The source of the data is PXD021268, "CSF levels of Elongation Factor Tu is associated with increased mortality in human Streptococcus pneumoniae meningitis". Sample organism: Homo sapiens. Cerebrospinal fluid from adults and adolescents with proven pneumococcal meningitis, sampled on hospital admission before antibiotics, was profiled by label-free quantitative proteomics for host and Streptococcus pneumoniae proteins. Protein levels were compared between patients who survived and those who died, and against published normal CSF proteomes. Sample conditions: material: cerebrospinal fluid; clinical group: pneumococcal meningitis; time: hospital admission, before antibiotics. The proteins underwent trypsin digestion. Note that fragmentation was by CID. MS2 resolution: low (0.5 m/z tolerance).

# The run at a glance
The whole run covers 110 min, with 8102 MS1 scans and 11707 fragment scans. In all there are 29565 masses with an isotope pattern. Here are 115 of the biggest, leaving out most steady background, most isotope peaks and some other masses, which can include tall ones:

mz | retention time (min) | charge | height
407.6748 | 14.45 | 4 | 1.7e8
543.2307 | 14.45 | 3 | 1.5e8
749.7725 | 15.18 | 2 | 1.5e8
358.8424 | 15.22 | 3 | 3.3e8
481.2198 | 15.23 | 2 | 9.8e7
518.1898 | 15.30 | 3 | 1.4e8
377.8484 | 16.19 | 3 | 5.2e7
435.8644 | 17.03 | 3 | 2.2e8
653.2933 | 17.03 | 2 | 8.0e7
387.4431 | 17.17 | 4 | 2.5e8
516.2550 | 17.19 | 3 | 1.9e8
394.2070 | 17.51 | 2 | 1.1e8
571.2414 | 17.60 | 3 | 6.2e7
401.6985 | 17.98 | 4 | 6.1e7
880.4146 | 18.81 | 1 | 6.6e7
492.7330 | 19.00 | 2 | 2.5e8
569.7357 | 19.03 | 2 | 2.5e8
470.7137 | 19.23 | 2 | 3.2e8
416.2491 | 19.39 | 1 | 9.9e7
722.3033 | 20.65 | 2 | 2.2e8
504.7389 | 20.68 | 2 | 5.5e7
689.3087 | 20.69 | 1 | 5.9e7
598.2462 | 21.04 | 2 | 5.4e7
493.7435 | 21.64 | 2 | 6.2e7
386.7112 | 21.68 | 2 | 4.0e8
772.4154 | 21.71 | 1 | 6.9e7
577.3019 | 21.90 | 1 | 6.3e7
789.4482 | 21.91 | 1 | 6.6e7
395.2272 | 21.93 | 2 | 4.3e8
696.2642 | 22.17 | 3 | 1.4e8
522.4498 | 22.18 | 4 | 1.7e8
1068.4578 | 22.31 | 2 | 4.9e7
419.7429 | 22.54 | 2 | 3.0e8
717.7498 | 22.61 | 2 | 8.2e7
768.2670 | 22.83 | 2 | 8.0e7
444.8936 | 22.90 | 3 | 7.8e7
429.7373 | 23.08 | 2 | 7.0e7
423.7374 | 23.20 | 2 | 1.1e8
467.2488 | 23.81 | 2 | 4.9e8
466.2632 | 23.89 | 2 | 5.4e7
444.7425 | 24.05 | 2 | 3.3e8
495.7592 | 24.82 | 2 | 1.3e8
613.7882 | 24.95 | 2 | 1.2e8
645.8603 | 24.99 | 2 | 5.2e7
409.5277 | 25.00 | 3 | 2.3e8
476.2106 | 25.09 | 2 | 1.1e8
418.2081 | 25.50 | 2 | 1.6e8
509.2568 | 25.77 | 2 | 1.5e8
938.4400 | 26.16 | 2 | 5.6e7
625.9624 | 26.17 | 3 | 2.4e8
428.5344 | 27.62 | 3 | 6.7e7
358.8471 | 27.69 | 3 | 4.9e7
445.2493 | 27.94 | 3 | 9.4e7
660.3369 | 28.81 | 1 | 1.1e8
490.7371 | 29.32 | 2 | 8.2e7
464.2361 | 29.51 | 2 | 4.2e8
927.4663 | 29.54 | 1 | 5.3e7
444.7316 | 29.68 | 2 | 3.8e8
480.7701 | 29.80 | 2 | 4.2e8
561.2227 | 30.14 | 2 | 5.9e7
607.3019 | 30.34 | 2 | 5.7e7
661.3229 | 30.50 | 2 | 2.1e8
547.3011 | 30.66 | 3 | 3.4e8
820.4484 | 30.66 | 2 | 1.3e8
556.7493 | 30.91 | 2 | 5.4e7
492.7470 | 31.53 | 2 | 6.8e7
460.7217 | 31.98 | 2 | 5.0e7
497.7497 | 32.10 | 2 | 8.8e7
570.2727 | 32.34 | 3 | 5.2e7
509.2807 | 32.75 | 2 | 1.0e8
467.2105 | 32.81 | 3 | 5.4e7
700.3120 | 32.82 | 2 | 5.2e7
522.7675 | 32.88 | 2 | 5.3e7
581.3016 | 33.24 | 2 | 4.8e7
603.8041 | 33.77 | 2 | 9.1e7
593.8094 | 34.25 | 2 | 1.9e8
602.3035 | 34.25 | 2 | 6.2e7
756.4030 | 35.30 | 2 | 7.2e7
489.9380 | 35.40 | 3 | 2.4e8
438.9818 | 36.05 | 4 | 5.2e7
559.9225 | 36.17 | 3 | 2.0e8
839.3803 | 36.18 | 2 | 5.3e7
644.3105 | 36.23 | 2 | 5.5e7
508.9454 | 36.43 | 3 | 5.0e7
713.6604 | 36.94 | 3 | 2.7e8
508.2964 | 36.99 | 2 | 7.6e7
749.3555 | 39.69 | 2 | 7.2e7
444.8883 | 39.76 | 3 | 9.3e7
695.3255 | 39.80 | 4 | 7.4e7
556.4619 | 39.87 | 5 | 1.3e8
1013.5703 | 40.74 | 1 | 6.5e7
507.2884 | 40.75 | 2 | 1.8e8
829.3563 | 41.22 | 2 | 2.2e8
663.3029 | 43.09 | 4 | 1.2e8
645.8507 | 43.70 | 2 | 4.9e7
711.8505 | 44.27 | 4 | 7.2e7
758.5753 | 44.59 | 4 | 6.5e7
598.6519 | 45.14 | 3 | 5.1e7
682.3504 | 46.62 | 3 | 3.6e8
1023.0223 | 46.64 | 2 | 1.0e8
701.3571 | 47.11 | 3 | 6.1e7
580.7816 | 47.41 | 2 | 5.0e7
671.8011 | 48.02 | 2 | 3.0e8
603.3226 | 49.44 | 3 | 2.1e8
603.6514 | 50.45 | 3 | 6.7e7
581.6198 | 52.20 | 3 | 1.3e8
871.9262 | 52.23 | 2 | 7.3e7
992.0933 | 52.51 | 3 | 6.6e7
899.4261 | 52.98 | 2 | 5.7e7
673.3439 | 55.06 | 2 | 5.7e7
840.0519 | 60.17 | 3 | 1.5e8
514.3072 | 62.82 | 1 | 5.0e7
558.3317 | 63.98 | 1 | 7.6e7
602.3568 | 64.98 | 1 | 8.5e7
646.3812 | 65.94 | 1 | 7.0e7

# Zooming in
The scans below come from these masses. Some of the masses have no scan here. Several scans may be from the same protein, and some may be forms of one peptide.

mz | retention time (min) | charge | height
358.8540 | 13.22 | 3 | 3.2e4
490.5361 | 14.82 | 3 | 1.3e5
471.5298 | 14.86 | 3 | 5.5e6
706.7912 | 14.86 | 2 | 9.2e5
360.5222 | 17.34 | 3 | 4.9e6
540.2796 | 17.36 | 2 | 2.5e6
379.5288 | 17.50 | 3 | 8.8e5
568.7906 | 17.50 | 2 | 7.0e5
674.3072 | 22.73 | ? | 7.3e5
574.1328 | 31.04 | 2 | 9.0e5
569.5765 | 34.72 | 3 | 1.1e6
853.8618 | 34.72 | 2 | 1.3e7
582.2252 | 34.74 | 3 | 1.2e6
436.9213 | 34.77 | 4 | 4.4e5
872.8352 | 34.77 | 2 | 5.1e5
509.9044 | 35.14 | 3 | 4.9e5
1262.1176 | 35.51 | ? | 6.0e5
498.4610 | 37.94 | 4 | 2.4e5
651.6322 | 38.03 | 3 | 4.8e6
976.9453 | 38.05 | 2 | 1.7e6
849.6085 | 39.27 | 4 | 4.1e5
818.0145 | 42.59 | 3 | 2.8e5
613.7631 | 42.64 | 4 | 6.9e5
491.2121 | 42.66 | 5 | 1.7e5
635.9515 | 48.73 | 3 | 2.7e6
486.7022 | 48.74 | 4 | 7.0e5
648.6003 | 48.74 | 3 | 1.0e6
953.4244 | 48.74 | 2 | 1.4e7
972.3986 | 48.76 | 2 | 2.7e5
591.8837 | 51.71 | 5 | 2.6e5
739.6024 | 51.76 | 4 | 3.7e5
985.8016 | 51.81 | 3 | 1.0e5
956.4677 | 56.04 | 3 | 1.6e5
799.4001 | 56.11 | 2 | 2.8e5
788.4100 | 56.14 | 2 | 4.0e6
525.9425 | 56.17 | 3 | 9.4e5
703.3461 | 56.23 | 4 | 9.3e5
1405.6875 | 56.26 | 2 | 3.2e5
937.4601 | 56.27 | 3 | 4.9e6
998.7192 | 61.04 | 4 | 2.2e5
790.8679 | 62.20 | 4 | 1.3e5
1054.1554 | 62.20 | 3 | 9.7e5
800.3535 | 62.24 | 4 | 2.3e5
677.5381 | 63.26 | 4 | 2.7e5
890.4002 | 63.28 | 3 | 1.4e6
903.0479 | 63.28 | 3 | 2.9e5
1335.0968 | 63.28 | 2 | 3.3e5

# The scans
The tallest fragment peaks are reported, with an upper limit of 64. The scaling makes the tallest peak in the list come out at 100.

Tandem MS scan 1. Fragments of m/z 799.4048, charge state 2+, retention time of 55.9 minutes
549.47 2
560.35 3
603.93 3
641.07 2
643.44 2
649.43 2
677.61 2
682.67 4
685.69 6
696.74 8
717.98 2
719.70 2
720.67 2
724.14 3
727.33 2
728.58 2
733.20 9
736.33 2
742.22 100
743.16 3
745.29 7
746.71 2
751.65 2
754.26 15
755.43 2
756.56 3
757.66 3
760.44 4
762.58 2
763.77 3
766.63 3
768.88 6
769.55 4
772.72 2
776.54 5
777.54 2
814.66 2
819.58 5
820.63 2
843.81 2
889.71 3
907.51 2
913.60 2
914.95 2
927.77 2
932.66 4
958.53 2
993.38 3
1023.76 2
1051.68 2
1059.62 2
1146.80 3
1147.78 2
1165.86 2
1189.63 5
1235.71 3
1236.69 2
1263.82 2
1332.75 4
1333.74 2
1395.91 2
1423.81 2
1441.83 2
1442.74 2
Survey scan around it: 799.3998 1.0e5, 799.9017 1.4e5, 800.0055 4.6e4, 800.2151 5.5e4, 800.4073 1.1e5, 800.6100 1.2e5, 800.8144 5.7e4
Fragment ions: no assignments
Suggested sequence: unidentified

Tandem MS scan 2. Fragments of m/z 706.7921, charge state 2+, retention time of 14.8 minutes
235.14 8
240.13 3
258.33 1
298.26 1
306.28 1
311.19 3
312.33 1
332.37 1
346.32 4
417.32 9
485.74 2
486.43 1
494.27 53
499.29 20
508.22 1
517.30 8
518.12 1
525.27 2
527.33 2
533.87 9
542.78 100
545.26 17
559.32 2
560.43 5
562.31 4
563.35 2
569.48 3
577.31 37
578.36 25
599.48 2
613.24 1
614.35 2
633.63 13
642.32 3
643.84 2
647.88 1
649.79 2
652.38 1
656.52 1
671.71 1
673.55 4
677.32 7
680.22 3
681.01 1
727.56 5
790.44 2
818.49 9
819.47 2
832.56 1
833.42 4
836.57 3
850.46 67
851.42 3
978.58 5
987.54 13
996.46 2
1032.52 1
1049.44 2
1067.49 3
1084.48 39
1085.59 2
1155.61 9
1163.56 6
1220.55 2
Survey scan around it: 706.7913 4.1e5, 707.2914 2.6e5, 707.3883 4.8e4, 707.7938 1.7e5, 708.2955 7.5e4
Fragment ions: 346.32 = y3, 417.32 = y4, 577.31 = y5, 850.46 = y7, 987.54 = y8, 494.27 = y8++, 1084.48 = y9, 542.78 = y9++, 1155.61 = y10, 642.32 = y11++, 836.57 = b7, 996.46 = b8, 560.43 = y5-NH3, 833.42 = y7-NH3, 240.13 = b2-H2O, 311.19 = b3-H2O, 545.26 = b5-H2O, 818.49 = b7-H2O, 978.58 = b8-H2O, 1049.44 = b9-H2O, 1163.56 = b10-H2O, 1220.55 = b11-H2O, 851.42 = y7 isotope, 1085.59 = y9 isotope
Suggested sequence: EQAPHC(+57.02)IC(+57.02)ANGR
Estimated confidence: near certain
Source protein: Alpha-2-macroglobulin (A2M, P01023)

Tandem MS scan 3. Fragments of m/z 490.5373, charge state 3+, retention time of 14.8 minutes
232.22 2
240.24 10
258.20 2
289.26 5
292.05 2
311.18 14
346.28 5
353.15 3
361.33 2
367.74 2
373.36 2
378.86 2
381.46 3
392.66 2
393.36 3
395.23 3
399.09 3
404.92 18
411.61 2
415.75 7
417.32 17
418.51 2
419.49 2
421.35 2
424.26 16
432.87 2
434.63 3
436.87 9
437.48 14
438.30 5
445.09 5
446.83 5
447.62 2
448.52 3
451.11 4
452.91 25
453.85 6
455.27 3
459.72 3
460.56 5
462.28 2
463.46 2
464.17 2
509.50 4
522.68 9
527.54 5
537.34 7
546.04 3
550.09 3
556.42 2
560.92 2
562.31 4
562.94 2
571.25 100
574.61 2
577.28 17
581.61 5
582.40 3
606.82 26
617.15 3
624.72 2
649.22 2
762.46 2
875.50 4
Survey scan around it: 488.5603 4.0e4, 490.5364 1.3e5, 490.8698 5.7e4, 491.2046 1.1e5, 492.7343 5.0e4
Fragment ions: no assignments
Suggested sequence: no peptide assigned

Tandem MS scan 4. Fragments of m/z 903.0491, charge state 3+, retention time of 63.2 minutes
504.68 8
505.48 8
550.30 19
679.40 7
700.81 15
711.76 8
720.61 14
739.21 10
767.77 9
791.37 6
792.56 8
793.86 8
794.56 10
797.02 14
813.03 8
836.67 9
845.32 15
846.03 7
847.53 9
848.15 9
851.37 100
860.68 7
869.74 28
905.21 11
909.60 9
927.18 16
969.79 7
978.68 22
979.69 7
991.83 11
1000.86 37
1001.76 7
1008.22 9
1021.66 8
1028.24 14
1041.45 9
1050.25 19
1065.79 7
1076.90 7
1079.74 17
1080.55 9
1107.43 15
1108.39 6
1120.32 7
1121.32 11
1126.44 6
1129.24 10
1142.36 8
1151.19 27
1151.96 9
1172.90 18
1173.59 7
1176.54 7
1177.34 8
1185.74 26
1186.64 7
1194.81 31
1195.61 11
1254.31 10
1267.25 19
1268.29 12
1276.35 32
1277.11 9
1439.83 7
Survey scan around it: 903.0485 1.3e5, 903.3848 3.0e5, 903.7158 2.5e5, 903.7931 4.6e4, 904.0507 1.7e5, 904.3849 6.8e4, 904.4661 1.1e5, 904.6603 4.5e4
Fragment ions: 550.30 = y4, 679.40 = y5, 792.56 = y6, 1021.66 = y8, 1439.83 = y12, 720.61 = y12++, 793.86 = y13++, 927.18 = y15++, 1000.86 = y16++, 1050.25 = y17++, 1107.43 = y18++, 1151.19 = y19++, 1194.81 = y20++, 1276.35 = y21++, 1008.22 = b9, 1121.32 = b10, 1079.74 = b19++, 1267.25 = b22++ or y21-H2O++
Suggested sequence: GVYSSDVFDIFPGTYQTLEMFPR and a calcium ion in place of two protons (+37.947 Da), position not fixed by the fragments
Estimated confidence: very likely
Source protein: Ceruloplasmin (CP, P00450)

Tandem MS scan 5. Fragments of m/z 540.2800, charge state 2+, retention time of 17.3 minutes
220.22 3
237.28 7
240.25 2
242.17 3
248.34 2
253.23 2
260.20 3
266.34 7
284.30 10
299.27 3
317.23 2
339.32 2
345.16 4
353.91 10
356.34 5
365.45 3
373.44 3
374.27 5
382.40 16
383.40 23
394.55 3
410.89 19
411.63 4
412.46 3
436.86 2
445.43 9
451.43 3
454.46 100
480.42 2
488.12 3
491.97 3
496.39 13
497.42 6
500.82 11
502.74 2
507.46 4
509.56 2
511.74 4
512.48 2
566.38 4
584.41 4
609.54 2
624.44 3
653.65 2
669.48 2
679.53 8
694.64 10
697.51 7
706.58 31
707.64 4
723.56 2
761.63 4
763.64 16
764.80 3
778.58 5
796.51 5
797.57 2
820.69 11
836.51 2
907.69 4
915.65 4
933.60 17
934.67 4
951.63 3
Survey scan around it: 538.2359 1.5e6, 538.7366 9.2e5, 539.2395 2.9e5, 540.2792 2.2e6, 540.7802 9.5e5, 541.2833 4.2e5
Fragment ions: 284.30 = y2, 383.40 = y3, 496.39 = y4, 609.54 = y5, 706.58 = y6, 353.91 = y6++, 763.64 = y7, 382.40 = y7++, 820.69 = y8, 410.89 = y8++, 907.69 = y9, 454.46 = y9++, 260.20 = b3, 317.23 = b4, 374.27 = b5, 584.41 = b7, 697.51 = b8, 796.51 = b9, 933.60 = b10, 266.34 = y2-H2O, 365.45 = y3-H2O, 445.43 = y9-H2O++, 242.17 = b3-H2O, 299.27 = b4-H2O, 566.38 = b7-H2O, 679.53 = b8-H2O, 778.58 = b9-H2O, 915.65 = b10-H2O, 669.48 = a8, 497.42 = y4 isotope, 707.64 = y6 isotope, 764.80 = y7 isotope, 797.57 = b9 isotope, 934.67 = b10 isotope
Suggested sequence: GDSGGPLIVHK
Estimated confidence: near certain
Source protein: Complement factor B (CFB, P00751)

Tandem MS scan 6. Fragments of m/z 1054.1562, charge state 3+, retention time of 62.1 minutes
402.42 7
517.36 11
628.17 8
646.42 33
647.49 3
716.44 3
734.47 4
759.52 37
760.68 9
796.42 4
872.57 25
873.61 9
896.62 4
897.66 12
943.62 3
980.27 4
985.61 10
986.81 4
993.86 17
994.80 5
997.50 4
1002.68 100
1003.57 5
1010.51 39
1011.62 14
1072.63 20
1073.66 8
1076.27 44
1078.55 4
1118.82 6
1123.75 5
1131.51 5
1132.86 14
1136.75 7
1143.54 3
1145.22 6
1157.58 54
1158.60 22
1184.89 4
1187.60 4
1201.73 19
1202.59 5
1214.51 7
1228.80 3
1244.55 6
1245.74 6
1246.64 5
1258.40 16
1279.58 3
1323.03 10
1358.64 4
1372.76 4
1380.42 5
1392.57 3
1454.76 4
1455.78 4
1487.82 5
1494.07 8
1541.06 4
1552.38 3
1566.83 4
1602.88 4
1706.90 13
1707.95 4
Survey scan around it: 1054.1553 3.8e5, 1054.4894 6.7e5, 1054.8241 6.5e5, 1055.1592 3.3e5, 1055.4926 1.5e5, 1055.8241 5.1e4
Fragment ions: 402.42 = y3, 517.36 = y4, 646.42 = y5, 759.52 = y6, 872.57 = y7, 985.61 = y8, 1072.63 = y9, 1201.73 = y10, 1706.90 = y14, 1002.68 = y17++, 1076.27 = y18++, 1132.86 = y19++, 734.47 = b6, 897.66 = b7, 1010.51 = b8, 1157.58 = b9, 628.17 = b10++, 1454.76 = b12, 1145.22 = b19++, 1258.40 = b21++, 1323.03 = b22++, 1380.42 = b23++, 1494.07 = b25++, 993.86 = y17-H2O++, 1123.75 = y19-H2O++, 716.44 = b6-H2O, 647.49 = y5 isotope, 760.68 = y6 isotope, 873.61 = y7 isotope, 986.81 = y8 isotope, 1011.62 = b8 isotope, 1073.66 = y9 isotope, 1158.60 = b9 isotope, 1202.59 = y10 isotope, 1455.78 = b12 isotope, 1707.95 = y14 isotope
Suggested sequence: DVDKEFYLFPTVFDENESLLLEDNIR
Estimated confidence: near certain
Source protein: Ceruloplasmin (CP, P00450)

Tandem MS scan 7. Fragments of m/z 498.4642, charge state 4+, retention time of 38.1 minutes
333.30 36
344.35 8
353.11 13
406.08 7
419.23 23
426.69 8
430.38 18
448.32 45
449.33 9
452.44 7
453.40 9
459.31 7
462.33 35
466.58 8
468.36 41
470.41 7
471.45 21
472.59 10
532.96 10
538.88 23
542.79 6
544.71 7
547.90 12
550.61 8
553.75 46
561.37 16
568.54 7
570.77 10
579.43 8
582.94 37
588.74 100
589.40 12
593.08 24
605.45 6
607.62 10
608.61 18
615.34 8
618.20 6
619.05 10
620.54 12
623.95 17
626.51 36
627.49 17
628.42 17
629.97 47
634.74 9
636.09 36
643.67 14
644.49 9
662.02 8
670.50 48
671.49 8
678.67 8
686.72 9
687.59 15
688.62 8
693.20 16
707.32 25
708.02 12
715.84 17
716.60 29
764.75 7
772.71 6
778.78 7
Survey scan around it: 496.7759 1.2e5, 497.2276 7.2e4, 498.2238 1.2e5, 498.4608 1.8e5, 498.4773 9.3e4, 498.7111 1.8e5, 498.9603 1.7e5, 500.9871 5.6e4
Fragment ions: 333.30 = y3, 448.32 = y4, 561.37 = y5, 538.88 = y9++, 620.54 = y10++, 588.74 = y14+++, 626.51 = y15+++, 471.45 = b4, 579.43 = b9++, 636.09 = b10++, 715.84 = b11++, 772.71 = b12++, 449.33 = y4 isotope
Suggested sequence: NLNEKDYELLC(+57.02)LDGTR + a calcium ion in place of two protons (+37.947 Da) (site open)
Estimated confidence: very likely
Source protein: Serotransferrin (TF, P02787)

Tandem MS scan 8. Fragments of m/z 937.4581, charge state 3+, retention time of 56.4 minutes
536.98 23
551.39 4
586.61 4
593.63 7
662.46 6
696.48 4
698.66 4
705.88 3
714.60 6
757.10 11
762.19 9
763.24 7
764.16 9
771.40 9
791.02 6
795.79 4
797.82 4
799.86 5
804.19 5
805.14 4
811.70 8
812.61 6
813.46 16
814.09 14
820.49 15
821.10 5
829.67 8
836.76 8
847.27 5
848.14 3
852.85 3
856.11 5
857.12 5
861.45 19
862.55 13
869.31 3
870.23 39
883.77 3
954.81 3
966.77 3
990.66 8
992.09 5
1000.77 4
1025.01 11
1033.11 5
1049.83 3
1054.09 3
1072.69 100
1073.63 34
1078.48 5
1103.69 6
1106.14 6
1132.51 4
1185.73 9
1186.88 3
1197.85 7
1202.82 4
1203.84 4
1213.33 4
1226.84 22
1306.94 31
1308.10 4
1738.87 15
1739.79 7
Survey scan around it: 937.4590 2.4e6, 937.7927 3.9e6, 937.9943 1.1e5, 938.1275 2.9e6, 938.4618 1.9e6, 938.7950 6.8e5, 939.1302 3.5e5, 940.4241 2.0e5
Fragment ions: 862.55 = y7, 1072.69 = y9, 536.98 = y9++, 1185.73 = y10, 714.60 = y12++, 771.40 = y13++, 1197.85 = y20++, 1306.94 = y22++, 757.10 = b13++, 813.46 = b14++, 1738.87 = b15, 870.23 = b15++, 1025.01 = b18++, 1106.14 = b19++, 1226.84 = b21++, 836.76 = y21-H2O+++ or y21-NH3+++, 1073.63 = y9 isotope, 1186.88 = y10 isotope, 1739.79 = b15 isotope
Suggested sequence: VVSMDENFHPLNELIPLVYIQDPK
Estimated confidence: very likely
Source protein: Alpha-2-macroglobulin (A2M, P01023)

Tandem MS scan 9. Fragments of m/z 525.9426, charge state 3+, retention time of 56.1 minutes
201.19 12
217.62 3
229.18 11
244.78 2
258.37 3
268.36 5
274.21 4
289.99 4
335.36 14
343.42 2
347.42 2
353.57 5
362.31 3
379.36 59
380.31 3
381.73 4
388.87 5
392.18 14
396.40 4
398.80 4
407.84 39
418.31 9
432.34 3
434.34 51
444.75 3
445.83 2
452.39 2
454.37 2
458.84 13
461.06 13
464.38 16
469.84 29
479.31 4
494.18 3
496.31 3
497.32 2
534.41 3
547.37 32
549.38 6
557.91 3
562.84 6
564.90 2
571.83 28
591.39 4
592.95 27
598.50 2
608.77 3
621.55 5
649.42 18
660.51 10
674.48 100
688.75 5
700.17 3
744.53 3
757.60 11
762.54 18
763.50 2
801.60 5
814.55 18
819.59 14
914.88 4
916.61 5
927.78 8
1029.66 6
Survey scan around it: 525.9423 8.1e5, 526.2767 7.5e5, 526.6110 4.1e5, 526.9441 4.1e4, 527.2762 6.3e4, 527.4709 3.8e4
Fragment ions: 335.36 = y2, 434.34 = y3, 547.37 = y4, 660.51 = y5, 757.60 = y6, 379.36 = y6++, 814.55 = y7, 407.84 = y7++, 927.78 = y8, 464.38 = y8++, 549.38 = y10++, 592.95 = y11++, 674.48 = y12++, 229.18 = b2, 392.18 = b3, 479.31 = b4, 649.42 = b6, 762.54 = b7, 819.59 = b8, 916.61 = b9, 458.84 = b9++, 1029.66 = b10, 571.83 = b11++, 744.53 = b7-H2O, 201.19 = a2, 763.50 = b7 isotope
Suggested sequence: DLYSGLIGPLIVC(+57.02)R
Estimated confidence: near certain
Source protein: Ceruloplasmin (CP, P00450)

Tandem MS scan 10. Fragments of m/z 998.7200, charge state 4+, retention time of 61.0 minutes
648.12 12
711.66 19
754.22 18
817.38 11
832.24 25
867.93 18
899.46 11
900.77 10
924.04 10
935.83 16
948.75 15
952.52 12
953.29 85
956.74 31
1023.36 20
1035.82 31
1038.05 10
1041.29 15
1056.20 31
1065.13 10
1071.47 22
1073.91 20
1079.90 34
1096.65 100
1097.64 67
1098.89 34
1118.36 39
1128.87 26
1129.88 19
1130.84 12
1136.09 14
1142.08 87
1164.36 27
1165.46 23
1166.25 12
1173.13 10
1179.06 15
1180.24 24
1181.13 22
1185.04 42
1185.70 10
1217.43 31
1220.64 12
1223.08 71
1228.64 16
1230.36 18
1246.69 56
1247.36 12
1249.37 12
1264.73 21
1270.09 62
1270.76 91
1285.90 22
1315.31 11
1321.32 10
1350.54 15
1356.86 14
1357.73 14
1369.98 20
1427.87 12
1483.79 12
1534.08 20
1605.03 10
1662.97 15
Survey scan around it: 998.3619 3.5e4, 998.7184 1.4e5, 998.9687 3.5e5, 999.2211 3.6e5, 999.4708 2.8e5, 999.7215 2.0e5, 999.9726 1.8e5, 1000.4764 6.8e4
Fragment ions: no assignments
Suggested sequence: no peptide assigned

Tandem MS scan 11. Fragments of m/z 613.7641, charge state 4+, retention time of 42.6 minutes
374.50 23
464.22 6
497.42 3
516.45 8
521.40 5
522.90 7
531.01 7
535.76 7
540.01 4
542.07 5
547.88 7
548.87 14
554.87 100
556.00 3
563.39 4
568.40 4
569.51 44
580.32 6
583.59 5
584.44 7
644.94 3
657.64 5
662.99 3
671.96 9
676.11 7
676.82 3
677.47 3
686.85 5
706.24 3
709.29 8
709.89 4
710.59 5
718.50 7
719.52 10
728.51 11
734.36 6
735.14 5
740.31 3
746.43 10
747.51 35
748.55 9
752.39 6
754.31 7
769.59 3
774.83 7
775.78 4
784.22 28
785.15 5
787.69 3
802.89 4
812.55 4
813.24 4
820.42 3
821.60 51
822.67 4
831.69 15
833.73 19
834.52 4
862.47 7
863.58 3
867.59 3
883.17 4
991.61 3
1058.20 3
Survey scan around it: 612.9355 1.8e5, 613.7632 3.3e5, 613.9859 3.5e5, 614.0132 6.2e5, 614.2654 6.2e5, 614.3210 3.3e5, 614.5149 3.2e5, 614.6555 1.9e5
Fragment ions: 521.40 = y4, 747.51 = y6, 374.50 = y6++, 862.47 = y7, 991.61 = y8, 784.22 = y13++, 833.73 = y14++, 569.51 = b10++, 748.55 = y6 isotope, 863.58 = y7 isotope
Suggested sequence: TPEVTC(+57.02)VVVDVSHEDPEVQFK and a calcium ion in place of two protons (+37.947 Da), position not fixed by the fragments
Estimated confidence: very likely
Source protein: Immunoglobulin heavy constant gamma 3 (IGHG3, P01860)

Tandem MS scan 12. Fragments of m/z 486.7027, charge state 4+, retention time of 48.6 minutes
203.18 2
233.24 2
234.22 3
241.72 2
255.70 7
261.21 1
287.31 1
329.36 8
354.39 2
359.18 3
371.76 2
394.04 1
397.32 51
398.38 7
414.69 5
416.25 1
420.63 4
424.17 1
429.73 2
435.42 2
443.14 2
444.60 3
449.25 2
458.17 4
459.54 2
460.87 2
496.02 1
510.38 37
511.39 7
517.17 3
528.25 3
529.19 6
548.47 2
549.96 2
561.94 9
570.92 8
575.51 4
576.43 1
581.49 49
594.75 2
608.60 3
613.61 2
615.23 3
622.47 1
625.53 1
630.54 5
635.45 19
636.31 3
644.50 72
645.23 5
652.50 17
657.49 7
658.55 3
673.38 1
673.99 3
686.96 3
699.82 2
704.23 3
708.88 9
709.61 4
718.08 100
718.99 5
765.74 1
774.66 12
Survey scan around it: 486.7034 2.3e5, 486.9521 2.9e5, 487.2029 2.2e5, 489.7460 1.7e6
Fragment ions: 234.22 = y2, 510.38 = y4, 657.49 = y5, 329.36 = y5++, 652.50 = y11++, 528.25 = b5, 570.92 = b11++, 644.50 = b12++, 718.08 = b13++, 561.94 = b11-H2O++, 635.45 = b12-H2O++, 397.32 = y3 or b4, 708.88 = y12++ or b13-H2O++, 774.66 = y13++ or b14++, 511.39 = y4 isotope, 658.55 = y5 isotope
Suggested sequence: TTPPMLDSDGSFFLYSK with a calcium ion in place of two protons (+37.947 Da); the site is not settled
Estimated confidence: very likely
Source protein: Immunoglobulin heavy constant gamma 3 (IGHG3, P01860) (or a close relative)

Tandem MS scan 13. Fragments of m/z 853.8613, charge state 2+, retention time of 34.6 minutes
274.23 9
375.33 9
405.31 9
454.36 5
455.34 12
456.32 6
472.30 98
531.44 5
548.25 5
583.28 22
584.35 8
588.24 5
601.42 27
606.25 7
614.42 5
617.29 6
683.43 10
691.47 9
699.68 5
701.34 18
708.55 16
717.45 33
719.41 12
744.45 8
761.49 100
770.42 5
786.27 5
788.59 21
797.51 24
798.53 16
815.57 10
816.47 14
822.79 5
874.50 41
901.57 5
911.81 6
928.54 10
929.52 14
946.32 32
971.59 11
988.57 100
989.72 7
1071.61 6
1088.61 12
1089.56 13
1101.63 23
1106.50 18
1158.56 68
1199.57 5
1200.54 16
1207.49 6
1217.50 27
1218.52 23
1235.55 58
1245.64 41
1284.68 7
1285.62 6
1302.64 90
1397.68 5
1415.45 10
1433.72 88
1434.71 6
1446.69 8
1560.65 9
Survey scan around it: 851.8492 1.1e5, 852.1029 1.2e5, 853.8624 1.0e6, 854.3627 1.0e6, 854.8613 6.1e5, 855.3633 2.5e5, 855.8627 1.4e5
Fragment ions: 375.33 = y3, 472.30 = y4, 601.42 = y5, 761.49 = y6, 874.50 = y7, 988.57 = y8, 1101.63 = y9, 1158.56 = y10, 1245.64 = y11, 1302.64 = y12, 1433.72 = y13, 717.45 = y13++, 797.51 = y14++, 274.23 = b2, 405.31 = b3, 606.25 = b6, 719.41 = b7, 946.32 = b9, 1106.50 = b10, 1235.55 = b11, 1446.69 = b13, 1560.65 = b14, 454.36 = y4-H2O, 455.34 = y4-NH3, 583.28 = y5-H2O, 744.45 = y6-NH3, 614.42 = y11-H2O++, 1284.68 = y12-H2O, 708.55 = y13-H2O++, 788.59 = y14-H2O++, 588.24 = b6-H2O, 701.34 = b7-H2O, 816.47 = b8-NH3, 928.54 = b9-H2O, 929.52 = b9-NH3, 1088.61 = b10-H2O, 1089.56 = b10-NH3, 1217.50 = b11-H2O, 1207.49 = a11, 989.72 = y8 isotope, 1434.71 = y13 isotope
Suggested sequence: LC(+57.02)MGSGLNLC(+57.02)EPNNK
Estimated confidence: near certain
Source protein: Serotransferrin (TF, P02787)

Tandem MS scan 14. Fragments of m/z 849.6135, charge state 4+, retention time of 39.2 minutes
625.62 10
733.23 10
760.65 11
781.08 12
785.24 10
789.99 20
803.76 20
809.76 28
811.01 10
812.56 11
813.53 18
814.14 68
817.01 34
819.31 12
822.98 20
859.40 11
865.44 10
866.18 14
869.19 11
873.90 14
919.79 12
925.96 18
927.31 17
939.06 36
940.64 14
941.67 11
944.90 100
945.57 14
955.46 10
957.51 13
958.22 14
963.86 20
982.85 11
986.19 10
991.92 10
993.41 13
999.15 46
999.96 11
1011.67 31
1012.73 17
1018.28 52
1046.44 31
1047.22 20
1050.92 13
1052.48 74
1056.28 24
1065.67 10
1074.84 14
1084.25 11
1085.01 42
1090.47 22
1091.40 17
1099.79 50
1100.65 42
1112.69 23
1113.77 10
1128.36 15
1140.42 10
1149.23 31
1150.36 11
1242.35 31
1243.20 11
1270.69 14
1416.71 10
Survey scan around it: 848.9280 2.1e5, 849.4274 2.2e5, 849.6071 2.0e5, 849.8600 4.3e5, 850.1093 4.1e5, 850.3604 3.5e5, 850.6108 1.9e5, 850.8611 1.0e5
Fragment ions: no assignments
Suggested sequence: none found

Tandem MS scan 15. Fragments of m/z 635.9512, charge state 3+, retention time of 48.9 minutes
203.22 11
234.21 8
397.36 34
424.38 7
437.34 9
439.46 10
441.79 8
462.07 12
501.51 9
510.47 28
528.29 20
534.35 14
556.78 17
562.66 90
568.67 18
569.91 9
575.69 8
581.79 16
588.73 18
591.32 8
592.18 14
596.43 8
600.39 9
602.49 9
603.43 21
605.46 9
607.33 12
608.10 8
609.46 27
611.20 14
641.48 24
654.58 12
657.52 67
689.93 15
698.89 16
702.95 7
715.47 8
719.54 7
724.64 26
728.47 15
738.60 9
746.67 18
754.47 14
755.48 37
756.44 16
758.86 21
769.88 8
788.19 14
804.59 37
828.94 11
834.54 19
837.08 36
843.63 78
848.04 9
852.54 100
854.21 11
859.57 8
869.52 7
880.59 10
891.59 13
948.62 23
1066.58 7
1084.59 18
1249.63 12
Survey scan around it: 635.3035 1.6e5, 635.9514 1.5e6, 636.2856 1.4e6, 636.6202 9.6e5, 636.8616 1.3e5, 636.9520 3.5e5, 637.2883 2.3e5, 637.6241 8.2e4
Against scan 12, this peptide measures about 37.95 Da lighter. Recurring here: that scan's b5, y2, y4 and y5. Moved by the same mass, divided by the ion's charge: that scan's b13++ to 698.89.
Fragment ions: 234.21 = y2, 510.47 = y4, 657.52 = y5, 804.59 = y6, 891.59 = y7, 948.62 = y8, 852.54 = y15++, 203.22 = b2, 528.29 = b5, 641.48 = b6, 843.63 = b8, 1249.63 = b12, 698.89 = b13++, 837.08 = b15++, 880.59 = b16++, 1084.59 = b11-H2O, 728.47 = a7, 397.36 = y3 or b4, 689.93 = y12++ or b13-H2O++, 746.67 = b14-H2O++ or y13-H2O++, 755.48 = y13++ or b14++
Suggested sequence: TTPPMLDSDGSFFLYSK
Estimated confidence: near certain
Source protein: Immunoglobulin heavy constant gamma 3 (IGHG3, P01860) (or a close relative)

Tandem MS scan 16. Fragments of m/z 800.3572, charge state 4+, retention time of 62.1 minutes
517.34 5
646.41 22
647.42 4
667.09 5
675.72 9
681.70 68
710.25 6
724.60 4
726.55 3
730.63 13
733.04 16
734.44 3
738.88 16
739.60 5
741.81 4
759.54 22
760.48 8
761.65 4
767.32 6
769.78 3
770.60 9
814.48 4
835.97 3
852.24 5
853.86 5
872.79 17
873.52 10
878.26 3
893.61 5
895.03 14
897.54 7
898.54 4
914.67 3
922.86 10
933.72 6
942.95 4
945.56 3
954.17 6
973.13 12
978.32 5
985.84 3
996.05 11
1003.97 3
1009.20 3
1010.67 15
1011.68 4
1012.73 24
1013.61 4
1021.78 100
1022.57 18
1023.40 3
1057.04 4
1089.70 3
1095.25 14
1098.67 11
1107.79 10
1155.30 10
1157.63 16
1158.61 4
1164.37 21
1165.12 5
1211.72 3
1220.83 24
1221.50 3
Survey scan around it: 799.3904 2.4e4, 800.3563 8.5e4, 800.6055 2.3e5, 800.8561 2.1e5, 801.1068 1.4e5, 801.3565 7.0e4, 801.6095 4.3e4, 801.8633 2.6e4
Fragment ions: no assignments
Suggested sequence: unknown

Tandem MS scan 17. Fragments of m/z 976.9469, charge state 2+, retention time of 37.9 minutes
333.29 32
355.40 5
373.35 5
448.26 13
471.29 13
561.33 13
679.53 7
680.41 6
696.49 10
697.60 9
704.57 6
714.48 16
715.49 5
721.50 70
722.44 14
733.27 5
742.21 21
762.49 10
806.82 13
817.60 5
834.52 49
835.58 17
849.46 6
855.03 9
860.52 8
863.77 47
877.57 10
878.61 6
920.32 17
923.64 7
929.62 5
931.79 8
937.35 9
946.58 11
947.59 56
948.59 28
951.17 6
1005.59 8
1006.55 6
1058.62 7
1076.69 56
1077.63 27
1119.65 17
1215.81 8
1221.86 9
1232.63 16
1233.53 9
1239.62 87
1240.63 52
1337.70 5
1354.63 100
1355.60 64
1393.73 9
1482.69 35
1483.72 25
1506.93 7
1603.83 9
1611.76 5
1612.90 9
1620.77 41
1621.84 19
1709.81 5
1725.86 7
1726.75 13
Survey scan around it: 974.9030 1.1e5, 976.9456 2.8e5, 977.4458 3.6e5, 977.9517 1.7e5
Against scan 7, the neutral mass is about 37.95 Da lighter. Shared peaks include that scan's b4, y3, y4 and y5.
Fragment ions: 333.29 = y3, 448.26 = y4, 561.33 = y5, 721.50 = y6, 834.52 = y7, 947.59 = y8, 1076.69 = y9, 1239.62 = y10, 1354.63 = y11, 1482.69 = y12, 742.21 = y12++, 1611.76 = y13, 1725.86 = y14, 863.77 = y14++, 920.32 = y15++, 471.29 = b4, 714.48 = b6, 877.57 = b7, 1006.55 = b8, 1119.65 = b9, 1232.63 = b10, 1620.77 = b13, 929.62 = y8-H2O, 1058.62 = y9-H2O, 1337.70 = y11-NH3, 696.49 = b6-H2O, 860.52 = b7-NH3, 1603.83 = b13-NH3, 849.46 = a7, 715.49 = b6 isotope, 722.44 = y6 isotope, 835.58 = y7 isotope, 878.61 = b7 isotope, 948.59 = y8 isotope, 1077.63 = y9 isotope, 1233.53 = b10 isotope, 1240.63 = y10 isotope, 1355.60 = y11 isotope, 1483.72 = y12 isotope, 1621.84 = b13 isotope
Suggested sequence: NLNEKDYELLC(+57.02)LDGTR
Estimated confidence: near certain
Source protein: Serotransferrin (TF, P02787)

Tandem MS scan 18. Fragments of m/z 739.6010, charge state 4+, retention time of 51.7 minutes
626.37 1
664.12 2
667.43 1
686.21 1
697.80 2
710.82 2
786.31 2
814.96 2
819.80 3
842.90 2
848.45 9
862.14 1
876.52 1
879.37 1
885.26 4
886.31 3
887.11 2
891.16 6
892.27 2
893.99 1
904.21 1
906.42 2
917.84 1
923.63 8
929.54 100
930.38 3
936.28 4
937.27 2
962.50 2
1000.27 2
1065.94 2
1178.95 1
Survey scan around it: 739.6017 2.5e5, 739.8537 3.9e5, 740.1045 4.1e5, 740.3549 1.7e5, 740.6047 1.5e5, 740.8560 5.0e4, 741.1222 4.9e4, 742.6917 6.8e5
Fragment ions: 936.28 = y17++, 848.45 = y23+++, 891.16 = y24+++, 929.54 = y25+++ or a9
Suggested sequence: AVDQSVLLMKPDAELSASSVYNLLPEK with a calcium ion in place of two protons (+37.947 Da); the site is not settled
Estimated confidence: very likely
Source protein: Alpha-2-macroglobulin (A2M, P01023)

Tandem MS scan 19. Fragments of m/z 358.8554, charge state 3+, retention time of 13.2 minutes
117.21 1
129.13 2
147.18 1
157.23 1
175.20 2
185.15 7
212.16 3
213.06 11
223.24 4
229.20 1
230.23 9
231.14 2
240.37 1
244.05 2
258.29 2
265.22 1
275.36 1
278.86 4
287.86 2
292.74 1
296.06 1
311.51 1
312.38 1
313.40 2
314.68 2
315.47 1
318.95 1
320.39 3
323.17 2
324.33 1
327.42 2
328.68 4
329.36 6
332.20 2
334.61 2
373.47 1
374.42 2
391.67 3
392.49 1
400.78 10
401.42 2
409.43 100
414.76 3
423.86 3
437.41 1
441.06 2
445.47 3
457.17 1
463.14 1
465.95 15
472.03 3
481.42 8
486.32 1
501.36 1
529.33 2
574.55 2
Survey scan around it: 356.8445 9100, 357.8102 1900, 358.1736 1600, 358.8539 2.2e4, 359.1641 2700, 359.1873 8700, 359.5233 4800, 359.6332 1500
Fragment ions: 374.42 = y3, 445.47 = y4, 223.24 = y4++, 287.86 = y5++, 409.43 = y7++, 465.95 = y8++, 230.23 = a2
Suggested sequence: (+57.02)-SLNEEAVKK
Estimated confidence: likely
Source protein: Alpha-2-macroglobulin (A2M, P01023), if the peptide is right

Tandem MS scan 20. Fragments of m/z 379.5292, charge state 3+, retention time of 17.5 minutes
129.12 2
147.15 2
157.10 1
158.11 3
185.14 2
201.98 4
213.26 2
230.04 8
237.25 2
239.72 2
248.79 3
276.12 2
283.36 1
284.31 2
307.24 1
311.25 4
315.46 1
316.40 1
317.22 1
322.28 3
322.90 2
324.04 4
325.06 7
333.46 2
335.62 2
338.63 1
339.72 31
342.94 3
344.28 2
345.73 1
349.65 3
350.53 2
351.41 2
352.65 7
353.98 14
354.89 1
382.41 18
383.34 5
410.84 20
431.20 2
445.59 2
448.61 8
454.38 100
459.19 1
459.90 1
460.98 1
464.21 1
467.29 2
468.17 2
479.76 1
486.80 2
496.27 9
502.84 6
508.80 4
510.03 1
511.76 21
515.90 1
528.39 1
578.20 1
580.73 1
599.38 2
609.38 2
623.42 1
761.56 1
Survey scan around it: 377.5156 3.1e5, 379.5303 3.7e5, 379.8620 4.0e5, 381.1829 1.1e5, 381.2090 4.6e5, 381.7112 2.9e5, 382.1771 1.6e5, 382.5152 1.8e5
Compared with scan 5, the neutral mass is about 57.02 Da heavier. The peaks in common include that scan's y4, y6++, y7++, y8++ and y9++.
Fragment ions: 496.27 = y4, 248.79 = y4++, 353.98 = y6++, 382.41 = y7++, 410.84 = y8++, 454.38 = y9++, 511.76 = y10++, 230.04 = b2, 201.98 = a2
Suggested sequence: (+57.02)-GDSGGPLIVHK
Estimated confidence: very likely
Source protein: Complement factor B (CFB, P00751)

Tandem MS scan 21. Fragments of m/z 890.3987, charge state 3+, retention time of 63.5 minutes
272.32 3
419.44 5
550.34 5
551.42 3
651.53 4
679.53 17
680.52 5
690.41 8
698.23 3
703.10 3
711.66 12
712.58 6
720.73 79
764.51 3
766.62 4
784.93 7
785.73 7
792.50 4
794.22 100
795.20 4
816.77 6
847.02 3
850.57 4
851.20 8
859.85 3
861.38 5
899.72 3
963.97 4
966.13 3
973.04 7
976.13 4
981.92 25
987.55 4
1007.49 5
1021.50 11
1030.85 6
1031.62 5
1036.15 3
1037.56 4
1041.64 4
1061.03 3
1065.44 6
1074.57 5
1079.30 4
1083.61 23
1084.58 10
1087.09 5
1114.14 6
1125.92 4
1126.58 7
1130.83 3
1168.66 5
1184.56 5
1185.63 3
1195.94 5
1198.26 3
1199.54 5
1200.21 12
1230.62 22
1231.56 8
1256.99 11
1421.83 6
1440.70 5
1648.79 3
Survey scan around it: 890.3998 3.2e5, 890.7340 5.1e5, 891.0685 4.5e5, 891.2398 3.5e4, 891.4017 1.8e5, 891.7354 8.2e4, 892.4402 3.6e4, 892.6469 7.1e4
Compared with scan 4, the neutral mass is about 37.95 Da lighter. The peaks in common include scan 4's y4, y5, y6, y8, y12++ and y13++. Shifted by that mass, divided by the ion's charge: scan 4's b10 to 1083.61, y16++ to 981.92, y21++ to 1256.99.
Fragment ions: 272.32 = y2, 419.44 = y3, 550.34 = y4, 679.53 = y5, 792.50 = y6, 1021.50 = y8, 1184.56 = y9, 720.73 = y12++, 794.22 = y13++, 850.57 = y14++, 981.92 = y16++, 1256.99 = y21++, 1083.61 = b10, 1230.62 = b11, 1648.79 = b15, 711.66 = y12-H2O++, 690.41 = b7-H2O, 680.52 = y5 isotope, 1084.58 = b10 isotope, 1185.63 = y9 isotope, 1231.56 = b11 isotope
Suggested sequence: GVYSSDVFDIFPGTYQTLEMFPR
Estimated confidence: near certain
Source protein: Ceruloplasmin (CP, P00450)

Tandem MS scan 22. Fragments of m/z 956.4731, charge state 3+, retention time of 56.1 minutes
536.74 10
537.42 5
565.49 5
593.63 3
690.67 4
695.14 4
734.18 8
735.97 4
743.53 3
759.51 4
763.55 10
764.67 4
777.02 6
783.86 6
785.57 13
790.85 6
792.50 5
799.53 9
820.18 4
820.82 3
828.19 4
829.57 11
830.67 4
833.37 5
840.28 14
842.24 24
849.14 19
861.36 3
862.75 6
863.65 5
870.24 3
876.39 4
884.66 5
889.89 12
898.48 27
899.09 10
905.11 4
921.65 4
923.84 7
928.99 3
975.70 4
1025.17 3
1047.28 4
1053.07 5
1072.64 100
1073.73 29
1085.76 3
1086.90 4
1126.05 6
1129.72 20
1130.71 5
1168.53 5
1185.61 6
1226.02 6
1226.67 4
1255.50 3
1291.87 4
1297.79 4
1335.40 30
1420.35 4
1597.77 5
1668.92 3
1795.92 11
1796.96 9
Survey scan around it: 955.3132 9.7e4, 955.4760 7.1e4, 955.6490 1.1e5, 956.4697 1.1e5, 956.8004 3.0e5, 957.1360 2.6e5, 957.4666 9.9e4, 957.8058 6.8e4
Fragment ions: 763.55 = y6, 975.70 = y8, 1072.64 = y9, 536.74 = y9++, 828.19 = y14++, 1047.28 = y17++, 1291.87 = y21++, 1335.40 = y22++, 785.57 = b13++, 842.24 = b14++, 1795.92 = b15, 898.48 = b15++, 1053.07 = b18++, 1255.50 = b21++, 889.89 = b15-H2O++ or b15-NH3++, 764.67 = y6 isotope, 1073.73 = y9 isotope, 1796.96 = b15 isotope
Suggested sequence: VVSMDENFH(+57.02)PLNELIPLVYIQDPK
Estimated confidence: long shot
Other contenders: VVSMDENFHPLNE(+57.02)LIPLVYIQDPK [long shot]
Source protein: Alpha-2-macroglobulin (A2M, P01023), if the peptide is right

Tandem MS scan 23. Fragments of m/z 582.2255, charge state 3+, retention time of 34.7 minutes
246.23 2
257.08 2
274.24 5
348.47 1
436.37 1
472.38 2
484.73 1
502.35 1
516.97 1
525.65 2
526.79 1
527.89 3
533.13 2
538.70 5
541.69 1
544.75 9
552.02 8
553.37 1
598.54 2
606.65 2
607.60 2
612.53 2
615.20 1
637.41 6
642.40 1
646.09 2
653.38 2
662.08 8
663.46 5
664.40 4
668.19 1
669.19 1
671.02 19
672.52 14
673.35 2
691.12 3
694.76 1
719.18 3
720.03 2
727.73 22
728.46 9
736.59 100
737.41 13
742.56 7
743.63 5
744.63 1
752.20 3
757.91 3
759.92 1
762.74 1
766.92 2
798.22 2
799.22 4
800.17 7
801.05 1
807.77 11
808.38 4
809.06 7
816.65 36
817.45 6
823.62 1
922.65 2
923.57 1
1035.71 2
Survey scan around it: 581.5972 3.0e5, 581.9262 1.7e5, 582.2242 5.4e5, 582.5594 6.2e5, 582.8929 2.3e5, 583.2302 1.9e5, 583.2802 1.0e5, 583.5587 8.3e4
Compared with scan 13, the neutral mass is about 37.95 Da heavier. Recurring here: scan 13's b2, b7 and y4. Shifted by that mass, divided by the ion's charge: scan 13's y6 to 799.22, y13++ to 736.59, y14++ to 816.65.
Fragment ions: 472.38 = y4, 799.22 = y6, 671.02 = y12++, 736.59 = y13++, 816.65 = y14++, 274.24 = b2, 719.18 = b7, 637.41 = b11++, 662.08 = y12-H2O++, 544.75 = b10-H2O++, 727.73 = y13-H2O++ or y13-NH3++, 807.77 = y14-NH3++ or y14-H2O++, 720.03 = b7 isotope
Suggested sequence: LC(+57.02)MGSGLNLC(+57.02)EPNNK + a calcium ion in place of two protons (+37.947 Da) (site open)
Estimated confidence: very likely
Source protein: Serotransferrin (TF, P02787)

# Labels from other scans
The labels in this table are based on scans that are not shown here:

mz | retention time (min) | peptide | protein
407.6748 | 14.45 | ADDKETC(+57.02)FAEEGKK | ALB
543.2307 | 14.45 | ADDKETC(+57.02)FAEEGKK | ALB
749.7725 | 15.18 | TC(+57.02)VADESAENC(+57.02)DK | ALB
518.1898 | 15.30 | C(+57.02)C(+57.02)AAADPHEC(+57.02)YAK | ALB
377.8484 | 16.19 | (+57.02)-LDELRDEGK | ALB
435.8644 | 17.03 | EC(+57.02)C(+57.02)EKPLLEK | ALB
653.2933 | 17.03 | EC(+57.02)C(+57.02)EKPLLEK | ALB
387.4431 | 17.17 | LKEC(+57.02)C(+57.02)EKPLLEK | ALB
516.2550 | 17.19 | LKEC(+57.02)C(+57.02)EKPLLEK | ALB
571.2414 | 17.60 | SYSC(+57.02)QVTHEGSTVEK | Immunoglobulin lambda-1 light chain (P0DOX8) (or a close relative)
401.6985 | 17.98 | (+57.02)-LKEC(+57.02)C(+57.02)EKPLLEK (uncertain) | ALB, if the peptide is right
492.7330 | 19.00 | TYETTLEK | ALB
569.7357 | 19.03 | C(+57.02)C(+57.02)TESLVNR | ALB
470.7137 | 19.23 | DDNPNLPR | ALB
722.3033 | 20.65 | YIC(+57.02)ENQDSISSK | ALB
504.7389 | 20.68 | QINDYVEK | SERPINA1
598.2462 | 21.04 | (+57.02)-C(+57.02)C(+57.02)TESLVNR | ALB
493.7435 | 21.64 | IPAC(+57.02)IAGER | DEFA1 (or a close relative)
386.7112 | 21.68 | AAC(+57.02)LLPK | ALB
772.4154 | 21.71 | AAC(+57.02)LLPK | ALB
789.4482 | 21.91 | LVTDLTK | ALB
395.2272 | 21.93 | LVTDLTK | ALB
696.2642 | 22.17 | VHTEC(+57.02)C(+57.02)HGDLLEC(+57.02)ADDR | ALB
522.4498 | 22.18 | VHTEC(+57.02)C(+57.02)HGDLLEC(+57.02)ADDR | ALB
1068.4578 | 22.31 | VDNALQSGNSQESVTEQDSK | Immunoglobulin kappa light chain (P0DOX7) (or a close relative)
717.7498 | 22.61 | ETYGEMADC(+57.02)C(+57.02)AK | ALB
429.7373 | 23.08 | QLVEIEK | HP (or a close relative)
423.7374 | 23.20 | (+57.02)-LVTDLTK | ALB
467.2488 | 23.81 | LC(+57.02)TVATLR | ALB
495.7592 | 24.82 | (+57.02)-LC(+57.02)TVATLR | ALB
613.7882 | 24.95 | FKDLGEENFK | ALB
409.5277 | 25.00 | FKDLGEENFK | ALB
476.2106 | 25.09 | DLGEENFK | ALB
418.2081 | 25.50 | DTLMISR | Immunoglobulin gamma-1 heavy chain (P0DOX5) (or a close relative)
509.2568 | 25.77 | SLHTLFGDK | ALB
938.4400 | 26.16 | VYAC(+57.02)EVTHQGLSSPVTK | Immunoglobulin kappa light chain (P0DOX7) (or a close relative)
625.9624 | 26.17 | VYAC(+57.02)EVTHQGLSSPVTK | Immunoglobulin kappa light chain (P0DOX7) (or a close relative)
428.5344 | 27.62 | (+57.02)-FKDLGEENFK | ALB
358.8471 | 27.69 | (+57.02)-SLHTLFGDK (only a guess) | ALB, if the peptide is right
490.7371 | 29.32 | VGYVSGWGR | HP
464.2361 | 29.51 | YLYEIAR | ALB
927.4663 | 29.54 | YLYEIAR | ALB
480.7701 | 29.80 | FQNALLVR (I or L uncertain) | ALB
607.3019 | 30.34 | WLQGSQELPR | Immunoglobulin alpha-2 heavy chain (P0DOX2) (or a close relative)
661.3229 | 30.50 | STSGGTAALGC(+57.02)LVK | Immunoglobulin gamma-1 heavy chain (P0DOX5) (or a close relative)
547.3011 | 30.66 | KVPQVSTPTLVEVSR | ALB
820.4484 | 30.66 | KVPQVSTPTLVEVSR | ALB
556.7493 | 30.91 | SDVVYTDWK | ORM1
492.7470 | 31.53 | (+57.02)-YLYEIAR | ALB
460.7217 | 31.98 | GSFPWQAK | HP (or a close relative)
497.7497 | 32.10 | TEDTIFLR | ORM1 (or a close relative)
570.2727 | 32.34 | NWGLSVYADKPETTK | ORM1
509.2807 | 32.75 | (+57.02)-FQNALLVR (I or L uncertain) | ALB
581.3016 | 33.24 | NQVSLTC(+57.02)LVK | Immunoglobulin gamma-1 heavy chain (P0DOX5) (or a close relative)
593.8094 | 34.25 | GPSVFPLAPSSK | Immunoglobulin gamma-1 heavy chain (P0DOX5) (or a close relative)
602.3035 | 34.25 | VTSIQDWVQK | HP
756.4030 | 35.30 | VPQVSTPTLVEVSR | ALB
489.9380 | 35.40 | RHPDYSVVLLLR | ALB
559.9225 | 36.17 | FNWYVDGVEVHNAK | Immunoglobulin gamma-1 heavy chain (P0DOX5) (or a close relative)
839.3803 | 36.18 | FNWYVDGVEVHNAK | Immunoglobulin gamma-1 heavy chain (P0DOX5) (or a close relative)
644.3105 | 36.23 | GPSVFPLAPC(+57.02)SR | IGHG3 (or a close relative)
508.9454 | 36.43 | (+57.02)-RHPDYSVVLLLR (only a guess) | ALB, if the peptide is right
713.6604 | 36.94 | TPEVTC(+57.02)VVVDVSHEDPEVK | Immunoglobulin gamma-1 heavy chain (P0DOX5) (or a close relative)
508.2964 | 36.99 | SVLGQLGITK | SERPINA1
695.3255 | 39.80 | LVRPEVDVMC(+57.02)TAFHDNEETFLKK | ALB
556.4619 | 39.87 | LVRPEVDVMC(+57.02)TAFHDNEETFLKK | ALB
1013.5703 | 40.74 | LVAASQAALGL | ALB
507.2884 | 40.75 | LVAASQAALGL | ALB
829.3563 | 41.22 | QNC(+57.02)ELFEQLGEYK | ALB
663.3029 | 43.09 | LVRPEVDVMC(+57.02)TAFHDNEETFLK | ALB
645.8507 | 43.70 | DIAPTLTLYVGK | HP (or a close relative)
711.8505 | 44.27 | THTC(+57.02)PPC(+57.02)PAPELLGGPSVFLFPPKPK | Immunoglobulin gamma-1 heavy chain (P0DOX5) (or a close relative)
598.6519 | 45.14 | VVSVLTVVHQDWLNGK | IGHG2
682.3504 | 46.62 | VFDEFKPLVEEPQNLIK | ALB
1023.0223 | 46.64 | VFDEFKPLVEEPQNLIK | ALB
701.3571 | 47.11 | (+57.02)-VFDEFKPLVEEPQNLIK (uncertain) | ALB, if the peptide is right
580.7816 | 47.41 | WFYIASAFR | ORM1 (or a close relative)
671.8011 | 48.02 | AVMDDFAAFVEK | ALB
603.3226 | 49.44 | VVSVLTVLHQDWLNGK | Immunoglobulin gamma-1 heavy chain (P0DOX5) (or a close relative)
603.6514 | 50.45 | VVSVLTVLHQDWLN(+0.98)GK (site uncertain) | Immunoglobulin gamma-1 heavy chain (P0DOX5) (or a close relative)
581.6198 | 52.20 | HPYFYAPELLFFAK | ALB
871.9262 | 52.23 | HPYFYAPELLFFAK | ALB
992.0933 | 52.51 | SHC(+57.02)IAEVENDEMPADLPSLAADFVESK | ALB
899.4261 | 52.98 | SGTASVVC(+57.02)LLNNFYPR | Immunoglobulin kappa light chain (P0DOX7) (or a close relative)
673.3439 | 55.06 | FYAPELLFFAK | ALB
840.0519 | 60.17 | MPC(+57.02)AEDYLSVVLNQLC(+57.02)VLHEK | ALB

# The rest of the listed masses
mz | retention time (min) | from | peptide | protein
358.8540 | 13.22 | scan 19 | (+57.02)-SLNEEAVKK (uncertain) | A2M, if the peptide is right
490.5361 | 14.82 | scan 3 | unknown | -
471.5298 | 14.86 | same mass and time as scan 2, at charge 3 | EQAPHC(+57.02)IC(+57.02)ANGR | A2M
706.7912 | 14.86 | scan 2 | EQAPHC(+57.02)IC(+57.02)ANGR | A2M
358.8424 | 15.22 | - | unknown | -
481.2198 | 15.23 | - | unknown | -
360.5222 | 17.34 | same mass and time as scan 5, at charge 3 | GDSGGPLIVHK | CFB
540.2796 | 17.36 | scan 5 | GDSGGPLIVHK | CFB
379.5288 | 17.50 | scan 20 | (+57.02)-GDSGGPLIVHK | CFB
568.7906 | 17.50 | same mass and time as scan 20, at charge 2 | (+57.02)-GDSGGPLIVHK | CFB
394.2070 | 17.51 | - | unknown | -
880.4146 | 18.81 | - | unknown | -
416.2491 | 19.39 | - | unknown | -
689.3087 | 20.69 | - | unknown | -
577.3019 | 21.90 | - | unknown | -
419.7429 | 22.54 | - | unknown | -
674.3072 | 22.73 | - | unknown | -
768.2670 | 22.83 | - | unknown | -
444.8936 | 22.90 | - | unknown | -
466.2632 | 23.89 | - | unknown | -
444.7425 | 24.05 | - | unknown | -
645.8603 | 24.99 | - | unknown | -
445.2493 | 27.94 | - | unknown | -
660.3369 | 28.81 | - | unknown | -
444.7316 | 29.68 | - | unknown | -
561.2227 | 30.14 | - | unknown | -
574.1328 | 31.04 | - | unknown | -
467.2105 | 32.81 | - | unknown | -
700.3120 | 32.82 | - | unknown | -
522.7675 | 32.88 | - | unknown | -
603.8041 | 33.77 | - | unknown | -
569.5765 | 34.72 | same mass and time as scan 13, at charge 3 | LC(+57.02)MGSGLNLC(+57.02)EPNNK | TF
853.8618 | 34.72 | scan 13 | LC(+57.02)MGSGLNLC(+57.02)EPNNK | TF
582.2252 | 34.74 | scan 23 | LC(+57.02)MGSGLNLC(+57.02)EPNNK with a calcium ion in place of two protons (+37.947 Da) (unlocalised) | TF
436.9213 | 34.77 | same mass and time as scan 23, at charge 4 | LC(+57.02)MGSGLNLC(+57.02)EPNNK and a calcium ion in place of two protons (+37.947 Da), position not fixed by the fragments | TF
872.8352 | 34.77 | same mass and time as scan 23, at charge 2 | LC(+57.02)MGSGLNLC(+57.02)EPNNK and a calcium ion in place of two protons (+37.947 Da), position not fixed by the fragments | TF
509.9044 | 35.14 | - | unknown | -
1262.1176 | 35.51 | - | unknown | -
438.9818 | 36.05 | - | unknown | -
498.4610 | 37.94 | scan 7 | NLNEKDYELLC(+57.02)LDGTR plus a calcium ion in place of two protons (+37.947 Da), site not determined | TF
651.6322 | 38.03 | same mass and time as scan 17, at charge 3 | NLNEKDYELLC(+57.02)LDGTR | TF
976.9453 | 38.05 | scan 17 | NLNEKDYELLC(+57.02)LDGTR | TF
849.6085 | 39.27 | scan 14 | unknown | -
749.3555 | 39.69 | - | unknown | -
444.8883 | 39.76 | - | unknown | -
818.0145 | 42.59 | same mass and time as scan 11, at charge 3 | TPEVTC(+57.02)VVVDVSHEDPEVQFK with a calcium ion in place of two protons (+37.947 Da); the site is not settled | IGHG3
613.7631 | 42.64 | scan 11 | TPEVTC(+57.02)VVVDVSHEDPEVQFK with a calcium ion in place of two protons (+37.947 Da) (unlocalised) | IGHG3
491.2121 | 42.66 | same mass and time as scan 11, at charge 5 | TPEVTC(+57.02)VVVDVSHEDPEVQFK plus a calcium ion in place of two protons (+37.947 Da), site not determined | IGHG3
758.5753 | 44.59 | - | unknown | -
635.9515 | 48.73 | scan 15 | TTPPMLDSDGSFFLYSK | IGHG3 (or a close relative)
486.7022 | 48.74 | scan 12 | TTPPMLDSDGSFFLYSK plus a calcium ion in place of two protons (+37.947 Da), site not determined | IGHG3 (or a close relative)
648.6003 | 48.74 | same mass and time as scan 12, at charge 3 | TTPPMLDSDGSFFLYSK, carrying a calcium ion in place of two protons (+37.947 Da) at an undetermined site | IGHG3 (or a close relative)
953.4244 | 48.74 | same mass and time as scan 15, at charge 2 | TTPPMLDSDGSFFLYSK | IGHG3 (or a close relative)
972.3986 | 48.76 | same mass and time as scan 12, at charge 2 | TTPPMLDSDGSFFLYSK, carrying a calcium ion in place of two protons (+37.947 Da) at an undetermined site | IGHG3 (or a close relative)
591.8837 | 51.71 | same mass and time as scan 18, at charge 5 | AVDQSVLLMKPDAELSASSVYNLLPEK with a calcium ion in place of two protons (+37.947 Da) (unlocalised) | A2M
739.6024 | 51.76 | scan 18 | AVDQSVLLMKPDAELSASSVYNLLPEK and a calcium ion in place of two protons (+37.947 Da), position not fixed by the fragments | A2M
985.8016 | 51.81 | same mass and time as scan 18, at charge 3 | AVDQSVLLMKPDAELSASSVYNLLPEK with a calcium ion in place of two protons (+37.947 Da); the site is not settled | A2M
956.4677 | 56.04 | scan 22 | VVSMDENFH(+57.02)PLNELIPLVYIQDPK (only a guess) | A2M, if the peptide is right
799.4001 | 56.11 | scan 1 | unknown | -
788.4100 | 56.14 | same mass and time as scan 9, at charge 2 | DLYSGLIGPLIVC(+57.02)R | CP
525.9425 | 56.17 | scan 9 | DLYSGLIGPLIVC(+57.02)R | CP
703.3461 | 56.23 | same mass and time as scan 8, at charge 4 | VVSMDENFHPLNELIPLVYIQDPK | A2M
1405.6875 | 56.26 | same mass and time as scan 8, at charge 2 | VVSMDENFHPLNELIPLVYIQDPK | A2M
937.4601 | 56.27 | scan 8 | VVSMDENFHPLNELIPLVYIQDPK | A2M
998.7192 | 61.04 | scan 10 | unknown | -
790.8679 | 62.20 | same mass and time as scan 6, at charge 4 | DVDKEFYLFPTVFDENESLLLEDNIR | CP
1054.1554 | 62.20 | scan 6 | DVDKEFYLFPTVFDENESLLLEDNIR | CP
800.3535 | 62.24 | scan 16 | unknown | -
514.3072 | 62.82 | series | likely a PEG-type polymer or detergent, in a series 44.026 Da apart in neutral mass | -
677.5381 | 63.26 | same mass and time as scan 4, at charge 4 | GVYSSDVFDIFPGTYQTLEMFPR + a calcium ion in place of two protons (+37.947 Da) (site open) | CP
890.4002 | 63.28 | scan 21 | GVYSSDVFDIFPGTYQTLEMFPR | CP
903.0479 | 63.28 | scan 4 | GVYSSDVFDIFPGTYQTLEMFPR plus a calcium ion in place of two protons (+37.947 Da), site not determined | CP
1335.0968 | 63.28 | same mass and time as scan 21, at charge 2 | GVYSSDVFDIFPGTYQTLEMFPR | CP
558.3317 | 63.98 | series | likely a PEG-type polymer or detergent, in a series 44.026 Da apart in neutral mass | -
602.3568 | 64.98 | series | likely a PEG-type polymer or detergent, in a series 44.026 Da apart in neutral mass | -
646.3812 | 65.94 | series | likely a PEG-type polymer or detergent, in a series 44.026 Da apart in neutral mass | -

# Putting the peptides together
- Scans 2, 8 and 18: 3 peptides of Alpha-2-macroglobulin (A2M, P01023). These scans cover residues 148-171, 599-625 and 842-853 of its 1474 residues. Scans 19 and 22 may belong here too.
- Scans 4, 6, 9 and 21: 3 peptides of Ceruloplasmin (CP, P00450). These scans cover residues 573-598, 888-901 and 1009-1031 of its 1065 residues.
- Scans 7, 13, 17 and 23: 2 peptides of Serotransferrin (TF, P02787). These scans cover residues 516-530 and 572-587 of its 698 residues.
- Scans 11, 12 and 15: 2 peptides of Immunoglobulin heavy constant gamma 3 (IGHG3, P01860). These scans cover residues 186-206 and 323-339 of its 446 residues. 1 of the peptides could also come from a close relative.